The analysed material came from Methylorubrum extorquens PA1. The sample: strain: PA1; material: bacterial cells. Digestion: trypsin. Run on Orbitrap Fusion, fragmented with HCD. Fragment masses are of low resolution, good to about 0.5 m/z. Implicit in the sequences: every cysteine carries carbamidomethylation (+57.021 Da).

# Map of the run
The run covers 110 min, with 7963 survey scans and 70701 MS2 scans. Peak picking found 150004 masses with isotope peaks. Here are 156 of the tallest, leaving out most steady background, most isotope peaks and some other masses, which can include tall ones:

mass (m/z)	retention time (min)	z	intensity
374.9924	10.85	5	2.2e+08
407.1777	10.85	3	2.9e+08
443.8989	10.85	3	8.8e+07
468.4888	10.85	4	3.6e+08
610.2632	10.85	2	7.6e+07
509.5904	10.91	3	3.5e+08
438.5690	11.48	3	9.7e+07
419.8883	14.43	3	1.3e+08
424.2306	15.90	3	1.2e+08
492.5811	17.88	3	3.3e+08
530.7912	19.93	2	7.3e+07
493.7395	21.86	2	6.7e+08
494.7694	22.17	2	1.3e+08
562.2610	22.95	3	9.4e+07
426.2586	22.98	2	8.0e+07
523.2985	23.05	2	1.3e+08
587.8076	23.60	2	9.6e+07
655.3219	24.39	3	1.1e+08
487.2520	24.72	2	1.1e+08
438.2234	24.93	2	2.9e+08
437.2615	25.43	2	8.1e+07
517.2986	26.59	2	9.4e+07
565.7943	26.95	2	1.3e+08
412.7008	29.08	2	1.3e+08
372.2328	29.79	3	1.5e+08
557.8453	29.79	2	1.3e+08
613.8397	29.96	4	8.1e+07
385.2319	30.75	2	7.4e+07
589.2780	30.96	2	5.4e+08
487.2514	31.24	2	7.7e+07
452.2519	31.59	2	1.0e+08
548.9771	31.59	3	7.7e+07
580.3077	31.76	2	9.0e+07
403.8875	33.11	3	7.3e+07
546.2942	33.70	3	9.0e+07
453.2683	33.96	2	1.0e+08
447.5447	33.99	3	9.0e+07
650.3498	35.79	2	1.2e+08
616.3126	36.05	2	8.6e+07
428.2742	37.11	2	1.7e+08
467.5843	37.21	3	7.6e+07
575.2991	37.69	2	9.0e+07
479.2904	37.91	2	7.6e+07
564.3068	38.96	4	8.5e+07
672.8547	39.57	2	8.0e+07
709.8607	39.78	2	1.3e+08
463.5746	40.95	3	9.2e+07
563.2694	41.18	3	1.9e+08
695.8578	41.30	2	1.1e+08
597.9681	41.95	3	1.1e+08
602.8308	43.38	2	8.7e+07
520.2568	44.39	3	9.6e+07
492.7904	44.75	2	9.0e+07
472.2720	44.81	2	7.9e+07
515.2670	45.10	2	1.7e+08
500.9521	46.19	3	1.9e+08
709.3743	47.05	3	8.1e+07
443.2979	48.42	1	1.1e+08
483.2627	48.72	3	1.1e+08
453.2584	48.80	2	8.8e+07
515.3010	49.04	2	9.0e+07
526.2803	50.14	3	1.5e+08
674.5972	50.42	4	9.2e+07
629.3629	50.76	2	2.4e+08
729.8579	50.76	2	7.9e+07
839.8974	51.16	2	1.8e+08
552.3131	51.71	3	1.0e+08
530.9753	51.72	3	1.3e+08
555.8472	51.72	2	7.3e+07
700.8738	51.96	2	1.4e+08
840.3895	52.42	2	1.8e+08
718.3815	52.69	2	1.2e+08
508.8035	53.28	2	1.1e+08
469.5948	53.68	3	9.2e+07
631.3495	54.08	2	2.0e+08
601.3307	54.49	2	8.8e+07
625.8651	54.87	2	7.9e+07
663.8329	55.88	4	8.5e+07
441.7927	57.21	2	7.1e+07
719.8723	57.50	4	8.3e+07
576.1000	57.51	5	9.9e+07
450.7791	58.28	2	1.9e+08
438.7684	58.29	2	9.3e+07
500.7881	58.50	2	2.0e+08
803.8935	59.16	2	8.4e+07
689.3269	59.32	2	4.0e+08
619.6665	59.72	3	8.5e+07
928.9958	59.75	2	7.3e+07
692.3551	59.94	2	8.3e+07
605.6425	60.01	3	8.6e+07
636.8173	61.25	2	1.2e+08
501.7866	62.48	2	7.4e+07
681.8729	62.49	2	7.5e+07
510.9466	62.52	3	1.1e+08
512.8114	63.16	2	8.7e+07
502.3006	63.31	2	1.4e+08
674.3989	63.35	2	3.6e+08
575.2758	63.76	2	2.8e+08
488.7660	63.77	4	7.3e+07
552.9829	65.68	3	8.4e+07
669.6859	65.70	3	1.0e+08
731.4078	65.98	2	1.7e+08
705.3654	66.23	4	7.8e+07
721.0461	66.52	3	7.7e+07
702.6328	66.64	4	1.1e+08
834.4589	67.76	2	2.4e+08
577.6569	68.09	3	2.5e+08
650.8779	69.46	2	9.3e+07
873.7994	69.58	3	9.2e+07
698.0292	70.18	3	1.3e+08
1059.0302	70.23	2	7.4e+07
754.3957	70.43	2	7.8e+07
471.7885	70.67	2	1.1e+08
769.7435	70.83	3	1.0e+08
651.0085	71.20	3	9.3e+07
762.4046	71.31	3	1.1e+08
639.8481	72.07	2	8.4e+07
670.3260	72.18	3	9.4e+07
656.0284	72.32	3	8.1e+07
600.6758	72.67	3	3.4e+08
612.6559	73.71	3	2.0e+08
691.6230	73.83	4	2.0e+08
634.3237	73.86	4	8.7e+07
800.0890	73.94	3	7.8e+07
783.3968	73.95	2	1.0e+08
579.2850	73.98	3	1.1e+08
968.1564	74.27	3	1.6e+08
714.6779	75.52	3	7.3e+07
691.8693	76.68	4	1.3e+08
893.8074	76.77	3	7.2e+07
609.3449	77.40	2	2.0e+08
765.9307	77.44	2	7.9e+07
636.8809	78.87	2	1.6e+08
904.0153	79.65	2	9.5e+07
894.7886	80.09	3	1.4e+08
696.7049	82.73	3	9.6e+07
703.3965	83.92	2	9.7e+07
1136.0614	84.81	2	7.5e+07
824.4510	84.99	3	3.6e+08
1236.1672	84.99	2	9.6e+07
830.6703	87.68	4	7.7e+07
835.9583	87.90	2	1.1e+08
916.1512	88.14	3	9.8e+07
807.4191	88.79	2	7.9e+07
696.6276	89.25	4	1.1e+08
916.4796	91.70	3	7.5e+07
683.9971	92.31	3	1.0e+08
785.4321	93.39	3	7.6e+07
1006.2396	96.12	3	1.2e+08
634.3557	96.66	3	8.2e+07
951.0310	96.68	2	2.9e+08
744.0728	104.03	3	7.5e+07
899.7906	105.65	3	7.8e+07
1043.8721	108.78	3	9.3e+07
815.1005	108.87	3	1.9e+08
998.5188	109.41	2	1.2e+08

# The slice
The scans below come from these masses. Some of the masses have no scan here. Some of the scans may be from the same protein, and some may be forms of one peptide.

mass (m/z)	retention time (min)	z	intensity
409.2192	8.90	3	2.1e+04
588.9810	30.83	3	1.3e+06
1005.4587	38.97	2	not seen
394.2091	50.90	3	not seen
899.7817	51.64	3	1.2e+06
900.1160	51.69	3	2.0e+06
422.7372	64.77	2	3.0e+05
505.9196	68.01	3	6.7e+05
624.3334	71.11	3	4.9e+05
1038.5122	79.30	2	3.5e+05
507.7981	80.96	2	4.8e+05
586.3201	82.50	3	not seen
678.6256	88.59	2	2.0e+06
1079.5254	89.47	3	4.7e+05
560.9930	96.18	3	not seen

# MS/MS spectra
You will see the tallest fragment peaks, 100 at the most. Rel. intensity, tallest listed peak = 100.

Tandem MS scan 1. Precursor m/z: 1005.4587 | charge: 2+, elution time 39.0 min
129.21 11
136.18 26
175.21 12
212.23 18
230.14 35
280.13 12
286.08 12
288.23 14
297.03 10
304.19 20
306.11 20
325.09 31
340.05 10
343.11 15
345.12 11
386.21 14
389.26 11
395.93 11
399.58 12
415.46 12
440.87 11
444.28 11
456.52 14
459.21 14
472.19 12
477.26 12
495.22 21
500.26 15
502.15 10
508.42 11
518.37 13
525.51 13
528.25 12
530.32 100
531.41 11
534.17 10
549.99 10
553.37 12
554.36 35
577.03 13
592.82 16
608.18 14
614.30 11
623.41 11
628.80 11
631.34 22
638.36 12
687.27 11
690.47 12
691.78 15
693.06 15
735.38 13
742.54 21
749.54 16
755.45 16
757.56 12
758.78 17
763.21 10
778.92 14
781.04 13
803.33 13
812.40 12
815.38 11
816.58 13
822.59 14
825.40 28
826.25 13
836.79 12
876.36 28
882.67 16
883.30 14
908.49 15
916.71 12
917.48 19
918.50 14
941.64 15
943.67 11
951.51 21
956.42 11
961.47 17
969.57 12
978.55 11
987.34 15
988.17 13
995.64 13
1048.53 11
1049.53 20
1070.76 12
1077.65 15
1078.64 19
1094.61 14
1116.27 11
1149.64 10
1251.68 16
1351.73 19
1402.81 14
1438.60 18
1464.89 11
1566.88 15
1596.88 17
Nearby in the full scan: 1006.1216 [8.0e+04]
Best match: GATIAGTSTTTGDGGMTPEER
Reliability: weak
Also possible: GATLAGTSTTTGDGGMTPEER (weak)
Protein: FMN-binding glutamate synthase family protein (KEC54_09495, A0AAX3WJK2, Methylorubrum extorquens)
Fragment assignments for the leading candidate:
129.21 b(2)
175.21 y(1)
212.23 b(3)-H2O
230.14 b(3)
304.19 y(2)
325.09 b(4)-H2O
343.11 b(4)
386.21 a(5)
530.32 y(4)
531.41 y(4) iso1
554.36 b(7)-H2O
614.30 y(5)-NH3
631.34 y(5)
876.36 y(8)
941.64 y(19)++
1048.53 y(10)
1149.64 y(11)
1438.60 y(14)

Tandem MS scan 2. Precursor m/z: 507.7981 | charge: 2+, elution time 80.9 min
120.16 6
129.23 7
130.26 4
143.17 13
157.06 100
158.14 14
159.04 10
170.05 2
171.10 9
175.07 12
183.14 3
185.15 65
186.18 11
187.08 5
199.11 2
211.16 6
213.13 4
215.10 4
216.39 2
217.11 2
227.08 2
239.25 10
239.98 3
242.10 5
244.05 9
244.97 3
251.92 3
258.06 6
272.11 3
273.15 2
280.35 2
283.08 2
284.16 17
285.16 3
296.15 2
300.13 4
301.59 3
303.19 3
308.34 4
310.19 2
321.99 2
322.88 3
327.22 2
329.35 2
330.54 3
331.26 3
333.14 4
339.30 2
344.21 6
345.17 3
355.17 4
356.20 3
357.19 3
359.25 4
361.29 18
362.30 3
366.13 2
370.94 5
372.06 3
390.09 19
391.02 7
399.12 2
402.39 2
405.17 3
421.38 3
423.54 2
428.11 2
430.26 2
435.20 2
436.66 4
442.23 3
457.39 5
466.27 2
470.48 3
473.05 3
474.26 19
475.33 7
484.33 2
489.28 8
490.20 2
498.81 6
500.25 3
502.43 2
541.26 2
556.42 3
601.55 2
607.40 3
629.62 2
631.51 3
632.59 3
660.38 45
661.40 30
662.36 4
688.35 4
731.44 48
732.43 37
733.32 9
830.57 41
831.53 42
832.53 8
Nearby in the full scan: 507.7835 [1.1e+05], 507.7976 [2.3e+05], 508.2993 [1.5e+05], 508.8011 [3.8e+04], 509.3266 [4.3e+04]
Best match: AIVAWLWR
Reliability: very strong
Also possible: none in contention
Protein: Transglutaminase family protein (KEC54_18775, A0AAX3WAT2, Methylorubrum extorquens)
Fragment assignments:
157.06 a(2)
175.07 y(1)
185.15 b(2)
284.16 b(3)
344.21 y(2)-NH3
355.17 b(4)
361.29 y(2)
362.30 y(2) iso1
474.26 y(3)
475.33 y(3) iso1
541.26 b(5)
660.38 y(4)
731.44 y(5)
830.57 y(6)

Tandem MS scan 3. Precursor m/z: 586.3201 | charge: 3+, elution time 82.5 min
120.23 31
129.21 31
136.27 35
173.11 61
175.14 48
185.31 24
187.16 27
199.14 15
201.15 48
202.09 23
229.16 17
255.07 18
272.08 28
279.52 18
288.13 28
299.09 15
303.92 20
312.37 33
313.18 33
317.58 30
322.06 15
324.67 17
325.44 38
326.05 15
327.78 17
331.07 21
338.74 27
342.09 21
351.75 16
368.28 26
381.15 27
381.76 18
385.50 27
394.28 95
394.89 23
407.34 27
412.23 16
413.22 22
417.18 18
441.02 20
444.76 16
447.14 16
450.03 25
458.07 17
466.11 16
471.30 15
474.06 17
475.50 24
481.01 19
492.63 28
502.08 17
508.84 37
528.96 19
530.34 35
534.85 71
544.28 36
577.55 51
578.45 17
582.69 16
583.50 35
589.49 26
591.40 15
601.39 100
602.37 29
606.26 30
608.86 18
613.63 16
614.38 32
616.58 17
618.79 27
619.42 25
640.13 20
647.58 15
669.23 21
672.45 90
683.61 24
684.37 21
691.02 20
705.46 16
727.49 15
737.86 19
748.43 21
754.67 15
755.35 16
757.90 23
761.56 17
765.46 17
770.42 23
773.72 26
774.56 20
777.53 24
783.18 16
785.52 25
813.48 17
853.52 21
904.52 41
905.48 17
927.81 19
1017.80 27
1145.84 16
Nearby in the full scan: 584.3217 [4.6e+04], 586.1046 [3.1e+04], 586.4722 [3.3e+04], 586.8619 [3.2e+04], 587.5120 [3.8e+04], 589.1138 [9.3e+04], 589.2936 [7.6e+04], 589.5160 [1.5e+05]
Best match: AAESLTEAAQIAALEIR
Reliability: very strong
Also possible: none in contention
Protein: Putative Bacteriophytochrome (Light-regulated signal transduction histidine kinase), PhyB2 (TK0001_1379, A0A2N9AKU2, Methylorubrum extorquens)
Fragment assignments:
175.14 y(1)
272.08 b(3)
288.13 y(2)
417.18 y(3)
530.34 y(4)
601.39 y(5)
602.37 y(5) iso1
614.38 b(13)++
672.45 y(6)
755.35 b(8)-H2O
785.52 y(7)

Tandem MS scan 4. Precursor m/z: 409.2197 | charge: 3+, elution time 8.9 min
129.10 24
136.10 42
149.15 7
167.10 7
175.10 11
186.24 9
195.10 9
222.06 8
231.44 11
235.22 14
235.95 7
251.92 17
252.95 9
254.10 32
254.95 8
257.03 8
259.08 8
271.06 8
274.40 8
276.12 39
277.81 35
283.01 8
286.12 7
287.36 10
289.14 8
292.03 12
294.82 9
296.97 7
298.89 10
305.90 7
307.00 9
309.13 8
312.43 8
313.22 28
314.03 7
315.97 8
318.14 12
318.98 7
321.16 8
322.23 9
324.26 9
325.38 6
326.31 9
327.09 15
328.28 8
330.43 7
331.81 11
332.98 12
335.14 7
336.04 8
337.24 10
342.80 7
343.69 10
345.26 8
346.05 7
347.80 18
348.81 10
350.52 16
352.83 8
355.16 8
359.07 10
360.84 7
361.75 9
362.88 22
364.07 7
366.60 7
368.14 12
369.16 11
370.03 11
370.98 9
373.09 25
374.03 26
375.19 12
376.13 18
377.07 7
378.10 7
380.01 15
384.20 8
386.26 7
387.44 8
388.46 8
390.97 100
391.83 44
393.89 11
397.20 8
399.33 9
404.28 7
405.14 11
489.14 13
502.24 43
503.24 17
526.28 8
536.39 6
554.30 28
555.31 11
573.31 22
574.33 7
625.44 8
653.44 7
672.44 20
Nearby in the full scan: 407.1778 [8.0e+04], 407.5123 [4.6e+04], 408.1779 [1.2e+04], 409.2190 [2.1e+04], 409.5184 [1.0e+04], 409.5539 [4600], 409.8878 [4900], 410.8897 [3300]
Best match: RPHYVAPETR
Reliability: very strong
Also possible: none in contention
Protein: Putative Bacteriophytochrome (Light-regulated signal transduction histidine kinase), PhyB2 (TK0001_1379, A0A2N9AKU2, Methylorubrum extorquens)
Fragment assignments:
129.10 a(1)
136.10 imm. Y
175.10 y(1)
254.10 b(2)
259.08 y(2)-NH3
276.12 y(2)
277.81 b(4)++
287.36 y(5)++
362.88 b(6)++
405.14 y(3)
502.24 y(4)
503.24 y(4) iso1
554.30 b(4)
555.31 b(4) iso1
573.31 y(5)
574.33 y(5) iso1
653.44 b(5)
672.44 y(6)

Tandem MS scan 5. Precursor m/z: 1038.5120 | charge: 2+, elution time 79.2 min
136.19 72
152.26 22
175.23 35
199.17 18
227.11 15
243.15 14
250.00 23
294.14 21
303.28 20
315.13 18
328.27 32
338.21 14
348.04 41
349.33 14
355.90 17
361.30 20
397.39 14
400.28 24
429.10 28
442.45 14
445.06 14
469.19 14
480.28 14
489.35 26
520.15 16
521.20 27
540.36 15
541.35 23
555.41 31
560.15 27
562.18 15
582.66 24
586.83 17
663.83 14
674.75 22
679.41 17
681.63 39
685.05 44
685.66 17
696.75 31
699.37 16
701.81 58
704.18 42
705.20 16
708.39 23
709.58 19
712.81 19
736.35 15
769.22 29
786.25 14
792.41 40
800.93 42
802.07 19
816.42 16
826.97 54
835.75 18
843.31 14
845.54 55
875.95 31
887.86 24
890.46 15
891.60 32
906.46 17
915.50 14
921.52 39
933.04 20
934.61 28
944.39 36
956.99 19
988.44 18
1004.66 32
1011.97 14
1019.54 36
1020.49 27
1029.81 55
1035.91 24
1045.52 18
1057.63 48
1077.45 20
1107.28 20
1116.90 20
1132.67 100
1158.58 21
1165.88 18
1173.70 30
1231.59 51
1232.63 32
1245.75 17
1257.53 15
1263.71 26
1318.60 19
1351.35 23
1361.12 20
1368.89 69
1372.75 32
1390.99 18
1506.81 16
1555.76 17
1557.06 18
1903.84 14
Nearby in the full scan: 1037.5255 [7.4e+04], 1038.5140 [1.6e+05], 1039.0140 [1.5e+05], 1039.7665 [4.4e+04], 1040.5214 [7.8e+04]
Best match: (pyro)-QALEPWHVLGEEGSAGGTVR
Reliability: strong
Also possible: none in contention
Protein: Transglutaminase family protein (KEC54_18775, A0AAX3WAT2, Methylorubrum extorquens)
Fragment assignments:
175.23 y(1)
489.35 y(5)
685.05 y(14)++
708.39 b(6)
816.42 y(9)-NH3
845.54 b(7)
944.39 b(8)
1019.54 y(11)
1020.49 y(11) iso1
1029.81 precursor-H2O++
1057.63 b(9)
1132.67 y(12)
1231.59 y(13)
1232.63 y(13) iso1
1368.89 y(14)
1372.75 b(12)

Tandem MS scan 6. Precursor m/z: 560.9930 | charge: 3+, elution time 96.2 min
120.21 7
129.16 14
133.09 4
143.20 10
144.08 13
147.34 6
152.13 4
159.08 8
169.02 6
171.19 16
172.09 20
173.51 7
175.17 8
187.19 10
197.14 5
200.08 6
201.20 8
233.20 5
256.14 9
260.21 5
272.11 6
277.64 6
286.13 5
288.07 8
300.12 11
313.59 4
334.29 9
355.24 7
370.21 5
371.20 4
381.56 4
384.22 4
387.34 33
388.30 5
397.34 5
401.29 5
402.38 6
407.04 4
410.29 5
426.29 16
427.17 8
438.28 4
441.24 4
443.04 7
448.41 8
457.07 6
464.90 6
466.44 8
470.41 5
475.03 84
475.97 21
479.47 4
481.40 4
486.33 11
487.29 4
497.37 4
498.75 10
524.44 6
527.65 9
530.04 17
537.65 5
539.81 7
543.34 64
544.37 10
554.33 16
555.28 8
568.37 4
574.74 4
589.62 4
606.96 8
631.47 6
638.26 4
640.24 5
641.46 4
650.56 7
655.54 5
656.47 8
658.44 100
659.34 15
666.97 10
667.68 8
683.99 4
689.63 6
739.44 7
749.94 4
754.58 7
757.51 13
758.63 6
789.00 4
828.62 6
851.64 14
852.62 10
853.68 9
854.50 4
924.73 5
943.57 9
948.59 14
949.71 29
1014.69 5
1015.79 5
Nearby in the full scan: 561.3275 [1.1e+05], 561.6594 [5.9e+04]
Best match: VALAAQLADAVDGVVLR
Reliability: very strong
Also possible: none in contention
Protein: Putative Bacteriophytochrome (Light-regulated signal transduction histidine kinase), PhyB2 (TK0001_1379, A0A2N9AKU2, Methylorubrum extorquens)
Fragment assignments:
171.19 b(2)
175.17 y(1)
256.14 a(3)
334.29 b(7)++
355.24 b(4)
387.34 y(3)
388.30 y(3) iso1
426.29 b(5)
486.33 y(4)
487.29 y(4) iso1
498.75 y(10)-H2O++
543.34 y(5)
544.37 y(5) iso1
554.33 b(6)
555.28 b(6) iso1
658.44 y(6)
659.34 y(6) iso1
739.44 y(7)-H2O
757.51 y(7)
758.63 y(7) iso1
943.57 y(9)

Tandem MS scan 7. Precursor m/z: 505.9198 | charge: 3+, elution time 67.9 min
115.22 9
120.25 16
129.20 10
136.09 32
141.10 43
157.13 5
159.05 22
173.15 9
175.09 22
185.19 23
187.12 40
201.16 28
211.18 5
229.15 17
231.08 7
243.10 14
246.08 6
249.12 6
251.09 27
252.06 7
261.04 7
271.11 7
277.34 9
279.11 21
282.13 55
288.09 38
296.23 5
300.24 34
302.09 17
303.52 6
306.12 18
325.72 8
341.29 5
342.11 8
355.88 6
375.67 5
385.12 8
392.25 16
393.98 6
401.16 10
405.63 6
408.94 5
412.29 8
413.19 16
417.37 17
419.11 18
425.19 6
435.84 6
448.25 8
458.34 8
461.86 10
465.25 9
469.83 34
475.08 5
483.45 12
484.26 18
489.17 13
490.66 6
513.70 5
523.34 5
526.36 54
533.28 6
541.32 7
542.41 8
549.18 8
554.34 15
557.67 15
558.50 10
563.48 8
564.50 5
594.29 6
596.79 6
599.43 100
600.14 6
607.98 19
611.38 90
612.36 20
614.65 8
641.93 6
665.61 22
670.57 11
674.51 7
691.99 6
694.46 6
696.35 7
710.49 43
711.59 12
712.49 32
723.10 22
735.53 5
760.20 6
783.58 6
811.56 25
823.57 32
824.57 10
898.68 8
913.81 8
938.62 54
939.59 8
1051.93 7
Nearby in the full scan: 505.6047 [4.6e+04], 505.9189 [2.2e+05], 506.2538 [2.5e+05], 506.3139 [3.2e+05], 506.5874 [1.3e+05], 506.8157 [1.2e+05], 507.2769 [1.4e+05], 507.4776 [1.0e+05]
Best match: ADDYIDLVGHLER
Reliability: very strong
Also possible: none in contention
Protein: Transglutaminase family protein (KEC54_18775, A0AAX3WAT2, Methylorubrum extorquens)
Fragment assignments:
136.09 imm. Y
157.13 y(1)-H2O
159.05 a(2)
175.09 y(1)
187.12 b(2)
302.09 b(3)
355.88 y(6)++
412.29 y(7)++
417.37 y(3)
465.25 b(4)
469.83 y(8)++
526.36 y(9)++
554.34 y(4)
607.98 y(10)++
611.38 y(5)
612.36 y(5) iso1
665.61 y(11)++
710.49 y(6)
711.59 y(6) iso1
723.10 y(12)++
823.57 y(7)
824.57 y(7) iso1
938.62 y(8)
939.59 y(8) iso1

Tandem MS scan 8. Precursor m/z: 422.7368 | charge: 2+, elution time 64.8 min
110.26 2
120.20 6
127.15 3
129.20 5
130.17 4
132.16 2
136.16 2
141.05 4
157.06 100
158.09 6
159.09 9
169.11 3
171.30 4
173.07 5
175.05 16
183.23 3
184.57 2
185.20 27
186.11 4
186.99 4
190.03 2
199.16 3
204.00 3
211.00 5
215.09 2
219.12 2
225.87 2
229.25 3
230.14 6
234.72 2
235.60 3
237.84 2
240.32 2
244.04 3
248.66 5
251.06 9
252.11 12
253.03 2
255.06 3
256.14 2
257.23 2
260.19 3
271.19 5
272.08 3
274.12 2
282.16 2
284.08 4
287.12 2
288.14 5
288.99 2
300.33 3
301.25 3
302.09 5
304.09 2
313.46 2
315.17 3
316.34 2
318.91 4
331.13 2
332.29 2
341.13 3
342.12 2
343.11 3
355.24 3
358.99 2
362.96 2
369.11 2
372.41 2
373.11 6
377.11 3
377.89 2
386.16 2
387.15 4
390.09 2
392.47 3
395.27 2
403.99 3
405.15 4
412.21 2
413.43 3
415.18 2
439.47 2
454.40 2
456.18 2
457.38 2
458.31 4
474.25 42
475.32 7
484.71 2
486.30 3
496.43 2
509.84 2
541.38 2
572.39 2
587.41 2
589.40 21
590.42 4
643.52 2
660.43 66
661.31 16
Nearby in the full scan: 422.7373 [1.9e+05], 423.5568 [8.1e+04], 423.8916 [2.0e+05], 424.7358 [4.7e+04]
Best match: ALADWLR
Reliability: very strong
Also possible: none in contention
Protein: Putative Bacteriophytochrome (Light-regulated signal transduction histidine kinase), PhyB2 (TK0001_1379, A0A2N9AKU2, Methylorubrum extorquens)
Fragment assignments:
157.06 a(2)
159.09 imm. W
175.05 y(1)
185.20 b(2)
288.14 y(2)
474.25 y(3)
475.32 y(3) iso1
589.40 y(4)
590.42 y(4) iso1
660.43 y(5)
661.31 y(5) iso1

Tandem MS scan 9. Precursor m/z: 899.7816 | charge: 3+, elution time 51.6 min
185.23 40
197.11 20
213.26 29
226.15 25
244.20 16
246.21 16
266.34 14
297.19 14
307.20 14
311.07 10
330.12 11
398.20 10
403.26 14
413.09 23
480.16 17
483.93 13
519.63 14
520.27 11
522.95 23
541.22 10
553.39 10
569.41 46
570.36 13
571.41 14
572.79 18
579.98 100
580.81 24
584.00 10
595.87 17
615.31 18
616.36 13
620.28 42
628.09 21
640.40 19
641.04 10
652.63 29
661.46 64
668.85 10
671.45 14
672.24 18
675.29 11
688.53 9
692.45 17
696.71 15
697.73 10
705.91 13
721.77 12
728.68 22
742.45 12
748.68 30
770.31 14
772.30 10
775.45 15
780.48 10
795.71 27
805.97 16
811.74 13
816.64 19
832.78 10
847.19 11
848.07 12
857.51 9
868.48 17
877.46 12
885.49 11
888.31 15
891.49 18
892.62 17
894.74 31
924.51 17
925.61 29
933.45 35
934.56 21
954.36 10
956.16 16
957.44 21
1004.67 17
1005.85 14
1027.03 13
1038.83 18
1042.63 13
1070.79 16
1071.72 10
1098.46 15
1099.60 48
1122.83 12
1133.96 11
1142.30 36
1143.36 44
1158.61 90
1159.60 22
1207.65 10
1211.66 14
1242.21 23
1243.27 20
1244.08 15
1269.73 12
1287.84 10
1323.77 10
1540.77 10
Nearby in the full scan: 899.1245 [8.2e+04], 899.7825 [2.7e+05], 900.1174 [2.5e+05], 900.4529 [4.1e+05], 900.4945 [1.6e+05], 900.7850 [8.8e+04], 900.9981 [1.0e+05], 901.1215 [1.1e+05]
Best match: IRESELPVNVTTAEPQTGSPETDAR
Reliability: very strong
Also possible: none in contention
Protein: Transglutaminase family protein (KEC54_18775, A0AAX3WAT2, Methylorubrum extorquens)
Fragment assignments:
246.21 y(2)
569.41 b(10)++
579.98 y(11)++
615.31 b(5)
620.28 b(11)++
661.46 b(12)-H2O++
688.53 y(6)
705.91 b(13)++
775.45 y(7)
924.51 b(8)
933.45 y(9)
934.56 y(9) iso1
1158.61 y(11)
1159.60 y(11) iso1

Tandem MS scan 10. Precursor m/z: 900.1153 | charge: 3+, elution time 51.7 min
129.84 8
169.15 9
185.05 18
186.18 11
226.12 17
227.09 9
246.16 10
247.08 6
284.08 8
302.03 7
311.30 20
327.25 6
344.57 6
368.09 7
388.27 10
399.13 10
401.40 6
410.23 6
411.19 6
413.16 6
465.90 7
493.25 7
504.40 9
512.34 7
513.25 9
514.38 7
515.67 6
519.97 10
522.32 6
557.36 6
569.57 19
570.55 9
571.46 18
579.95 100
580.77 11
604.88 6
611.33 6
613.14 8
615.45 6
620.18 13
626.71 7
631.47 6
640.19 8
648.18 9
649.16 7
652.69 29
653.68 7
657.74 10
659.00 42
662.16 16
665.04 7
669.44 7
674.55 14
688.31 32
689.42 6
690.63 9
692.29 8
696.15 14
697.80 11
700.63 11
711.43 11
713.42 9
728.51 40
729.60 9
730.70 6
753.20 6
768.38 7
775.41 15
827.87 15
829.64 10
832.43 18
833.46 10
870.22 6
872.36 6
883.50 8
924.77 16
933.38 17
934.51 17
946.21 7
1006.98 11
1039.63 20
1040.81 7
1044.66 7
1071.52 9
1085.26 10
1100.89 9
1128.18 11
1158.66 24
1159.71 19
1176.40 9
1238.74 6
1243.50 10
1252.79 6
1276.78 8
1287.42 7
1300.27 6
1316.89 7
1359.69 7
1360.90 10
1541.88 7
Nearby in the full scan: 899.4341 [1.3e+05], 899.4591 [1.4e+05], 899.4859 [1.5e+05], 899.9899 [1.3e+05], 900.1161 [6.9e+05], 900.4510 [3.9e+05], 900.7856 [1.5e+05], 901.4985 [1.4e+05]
Best match: IRESELPVNVTTAEPQTGSPETDAR isolated at M+1
Reliability: weak
Also possible: IRESELPVN(deam)VTTAEPQTGSPETDAR (very weak)
Protein: Transglutaminase family protein (KEC54_18775, A0AAX3WAT2, Methylorubrum extorquens)
Fragment assignments for the leading candidate:
246.16 y(2)
388.27 y(7)++
399.13 b(3)
519.97 b(9)++
569.57 b(10)++
579.95 y(11)++
615.45 b(5)
620.18 b(11)++
688.31 y(6)
689.42 y(6) iso1
711.43 b(6)-NH3
728.51 b(6)
729.60 b(6) iso1
775.41 y(7)
832.43 y(8)
833.46 y(8) iso1
924.77 b(17)-H2O++ or b(8)
933.38 y(9)
1158.66 y(11)
1159.71 y(11) iso1
1238.74 b(11)

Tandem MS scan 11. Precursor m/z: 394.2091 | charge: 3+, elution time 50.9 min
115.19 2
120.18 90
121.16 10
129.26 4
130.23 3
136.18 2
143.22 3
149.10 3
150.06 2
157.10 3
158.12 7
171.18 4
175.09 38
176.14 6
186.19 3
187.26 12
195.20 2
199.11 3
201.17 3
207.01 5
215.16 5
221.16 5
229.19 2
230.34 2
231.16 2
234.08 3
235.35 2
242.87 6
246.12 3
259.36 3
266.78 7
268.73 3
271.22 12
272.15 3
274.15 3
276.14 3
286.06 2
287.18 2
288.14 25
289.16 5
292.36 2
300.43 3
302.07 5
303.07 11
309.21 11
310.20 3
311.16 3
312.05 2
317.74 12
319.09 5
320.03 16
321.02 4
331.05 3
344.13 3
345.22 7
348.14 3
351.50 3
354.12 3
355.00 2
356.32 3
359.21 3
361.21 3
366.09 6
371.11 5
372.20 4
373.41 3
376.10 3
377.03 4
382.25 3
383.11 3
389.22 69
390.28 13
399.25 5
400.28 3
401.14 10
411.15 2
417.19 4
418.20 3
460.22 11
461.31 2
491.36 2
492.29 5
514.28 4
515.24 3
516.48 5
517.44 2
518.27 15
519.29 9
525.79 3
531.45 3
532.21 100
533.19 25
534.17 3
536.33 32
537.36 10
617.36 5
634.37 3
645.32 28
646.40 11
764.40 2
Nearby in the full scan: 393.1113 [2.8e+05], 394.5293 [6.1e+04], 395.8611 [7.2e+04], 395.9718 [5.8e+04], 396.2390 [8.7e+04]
Best match: MREDLFTLR
Reliability: very strong
Also possible: none in contention
Protein: Malonyl-CoA decarboxylase (KEC54_27010, A0AAX3WGS2, Methylorubrum extorquens)
Fragment assignments:
120.18 imm. F
175.09 y(1)
271.22 y(2)-NH3 or b(2)-NH3
288.14 b(2) or y(2)
389.22 y(3)
390.28 y(3) iso1
417.19 b(3)
518.27 y(4)-H2O
532.21 b(4)
533.19 b(4) iso1
536.33 y(4)
537.36 y(4) iso1
645.32 b(5)
646.40 b(5) iso1
764.40 y(6)

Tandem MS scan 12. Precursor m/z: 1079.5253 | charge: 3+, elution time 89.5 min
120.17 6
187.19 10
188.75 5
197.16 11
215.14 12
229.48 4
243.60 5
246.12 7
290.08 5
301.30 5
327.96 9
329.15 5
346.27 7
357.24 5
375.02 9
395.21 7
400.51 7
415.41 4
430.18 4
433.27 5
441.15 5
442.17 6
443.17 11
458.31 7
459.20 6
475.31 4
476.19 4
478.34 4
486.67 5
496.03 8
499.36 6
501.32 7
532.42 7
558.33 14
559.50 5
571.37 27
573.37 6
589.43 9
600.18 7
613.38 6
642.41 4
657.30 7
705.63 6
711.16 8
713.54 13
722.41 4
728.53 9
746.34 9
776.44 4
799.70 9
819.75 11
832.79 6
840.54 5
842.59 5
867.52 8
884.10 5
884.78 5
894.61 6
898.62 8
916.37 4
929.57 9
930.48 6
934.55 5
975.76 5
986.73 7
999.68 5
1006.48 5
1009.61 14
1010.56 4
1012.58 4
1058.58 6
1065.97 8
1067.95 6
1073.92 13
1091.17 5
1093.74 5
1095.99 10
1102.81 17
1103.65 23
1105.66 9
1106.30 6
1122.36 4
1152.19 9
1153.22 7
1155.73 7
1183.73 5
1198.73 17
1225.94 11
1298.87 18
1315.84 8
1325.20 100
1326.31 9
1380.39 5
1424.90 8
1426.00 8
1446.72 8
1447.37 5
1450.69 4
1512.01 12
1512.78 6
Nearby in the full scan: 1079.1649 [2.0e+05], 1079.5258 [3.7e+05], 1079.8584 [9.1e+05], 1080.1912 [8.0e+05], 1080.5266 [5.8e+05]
Best match: LTMGGEPTFVSVDDFESPEWNVAAVGPTKR
Reliability: very strong
Also possible: none in contention
Protein: Transglutaminase family protein (KEC54_18775, A0AAX3WAT2, Methylorubrum extorquens)
Fragment assignments:
120.17 imm. F
187.19 a(2)
197.16 b(2)-H2O
215.14 b(2)
346.27 b(3)
442.17 b(5)-H2O
501.32 y(4)
558.33 y(5)
559.50 y(5) iso1
571.37 b(6)-H2O
589.43 b(6)
728.53 y(7)
799.70 y(8)
894.61 y(16)++
898.62 y(9)
934.55 b(9)
1009.61 y(18)++
1012.58 y(10)
1073.92 precursor-H2O+++
1102.81 y(20)++
1152.19 y(21)++
1198.73 y(11)
1225.94 y(22)++
1315.84 y(24)-H2O++
1424.90 y(13)
1426.00 y(13) iso1
1512.01 y(28)++ or y(14)

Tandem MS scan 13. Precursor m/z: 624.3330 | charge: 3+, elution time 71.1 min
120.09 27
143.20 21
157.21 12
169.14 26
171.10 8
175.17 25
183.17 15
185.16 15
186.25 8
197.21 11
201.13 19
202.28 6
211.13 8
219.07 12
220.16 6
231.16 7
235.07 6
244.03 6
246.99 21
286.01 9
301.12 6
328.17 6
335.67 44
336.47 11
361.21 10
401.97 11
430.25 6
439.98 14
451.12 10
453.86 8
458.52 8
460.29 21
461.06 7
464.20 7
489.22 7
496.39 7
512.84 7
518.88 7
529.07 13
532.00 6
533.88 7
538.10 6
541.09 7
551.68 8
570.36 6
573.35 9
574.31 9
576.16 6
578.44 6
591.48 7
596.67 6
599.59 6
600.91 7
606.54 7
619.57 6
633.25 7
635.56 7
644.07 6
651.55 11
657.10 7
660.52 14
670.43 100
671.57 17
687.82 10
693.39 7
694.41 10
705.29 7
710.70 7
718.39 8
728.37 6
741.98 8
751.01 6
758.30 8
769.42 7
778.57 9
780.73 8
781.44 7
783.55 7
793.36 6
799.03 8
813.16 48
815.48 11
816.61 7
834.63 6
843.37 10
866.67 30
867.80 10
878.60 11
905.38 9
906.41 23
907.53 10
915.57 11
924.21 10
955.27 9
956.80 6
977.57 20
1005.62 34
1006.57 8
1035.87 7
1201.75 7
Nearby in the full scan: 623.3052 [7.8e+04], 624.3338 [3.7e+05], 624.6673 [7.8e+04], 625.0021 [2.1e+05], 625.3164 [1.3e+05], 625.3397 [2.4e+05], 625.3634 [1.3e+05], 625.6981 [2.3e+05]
Best match: FVIDRDCVPVPLVADR
Reliability: very strong
Also possible: none in contention
Protein: Putative Bacteriophytochrome (Light-regulated signal transduction histidine kinase), PhyB2 (TK0001_1379, A0A2N9AKU2, Methylorubrum extorquens)
Fragment assignments:
120.09 imm. F
157.21 y(1)-H2O
175.17 y(1)
335.67 y(6)++
361.21 y(3)
460.29 y(4)
573.35 y(5)
670.43 y(6)
671.57 y(6) iso1
718.39 a(6)
728.37 b(6)-H2O
769.42 y(7)
813.16 y(14)++
866.67 y(8)
867.80 y(8) iso1
906.41 b(7)
907.53 b(7) iso1
1005.62 b(8)
1006.57 b(8) iso1
1201.75 b(10)

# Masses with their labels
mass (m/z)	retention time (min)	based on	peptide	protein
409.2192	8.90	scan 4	RPHYVAPETR	Putative Bacteriophytochrome (Light-regulated signal transduction histidine kinase), PhyB2 (A0A2N9AKU2)
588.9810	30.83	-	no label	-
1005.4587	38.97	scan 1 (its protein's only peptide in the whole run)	GATIAGTSTTTGDGGMTPEER (I or L uncertain)	FMN-binding glutamate synthase family protein (A0AAX3WJK2) (rests on one peptide)
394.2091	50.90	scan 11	MREDLFTLR	Malonyl-CoA decarboxylase (A0AAX3WGS2)
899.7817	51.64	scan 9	IRESELPVNVTTAEPQTGSPETDAR	Transglutaminase family protein (A0AAX3WAT2)
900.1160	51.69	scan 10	IRESELPVNVTTAEPQTGSPETDAR isolated at M+1 (modification uncertain)	Transglutaminase family protein (A0AAX3WAT2)
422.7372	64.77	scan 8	ALADWLR	Putative Bacteriophytochrome (Light-regulated signal transduction histidine kinase), PhyB2 (A0A2N9AKU2)
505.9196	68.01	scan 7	ADDYIDLVGHLER	Transglutaminase family protein (A0AAX3WAT2)
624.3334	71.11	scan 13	FVIDRDCVPVPLVADR	Putative Bacteriophytochrome (Light-regulated signal transduction histidine kinase), PhyB2 (A0A2N9AKU2)
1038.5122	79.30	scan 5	(pyro)-QALEPWHVLGEEGSAGGTVR	Transglutaminase family protein (A0AAX3WAT2)
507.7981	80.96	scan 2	AIVAWLWR	Transglutaminase family protein (A0AAX3WAT2)
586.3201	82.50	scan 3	AAESLTEAAQIAALEIR	Putative Bacteriophytochrome (Light-regulated signal transduction histidine kinase), PhyB2 (A0A2N9AKU2)
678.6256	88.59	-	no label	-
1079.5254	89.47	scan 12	LTMGGEPTFVSVDDFESPEWNVAAVGPTKR	Transglutaminase family protein (A0AAX3WAT2)
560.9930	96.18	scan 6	VALAAQLADAVDGVVLR	Putative Bacteriophytochrome (Light-regulated signal transduction histidine kinase), PhyB2 (A0A2N9AKU2)

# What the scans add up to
- Scans 2, 5, 7, 9, 10 and 12: 5 peptides of Transglutaminase family protein (KEC54_18775, A0AAX3WAT2, Methylorubrum extorquens). These scans cover residues 349-378, 477-501, 636-648, 873-880 and 952-971 of its 1116 residues.
- Scans 3, 4, 6, 8 and 13: 5 peptides of Putative Bacteriophytochrome (Light-regulated signal transduction histidine kinase), PhyB2 (TK0001_1379, A0A2N9AKU2, Methylorubrum extorquens). These scans cover residues 294-310, 369-384, 438-447, 535-541 and 641-657 of its 875 residues.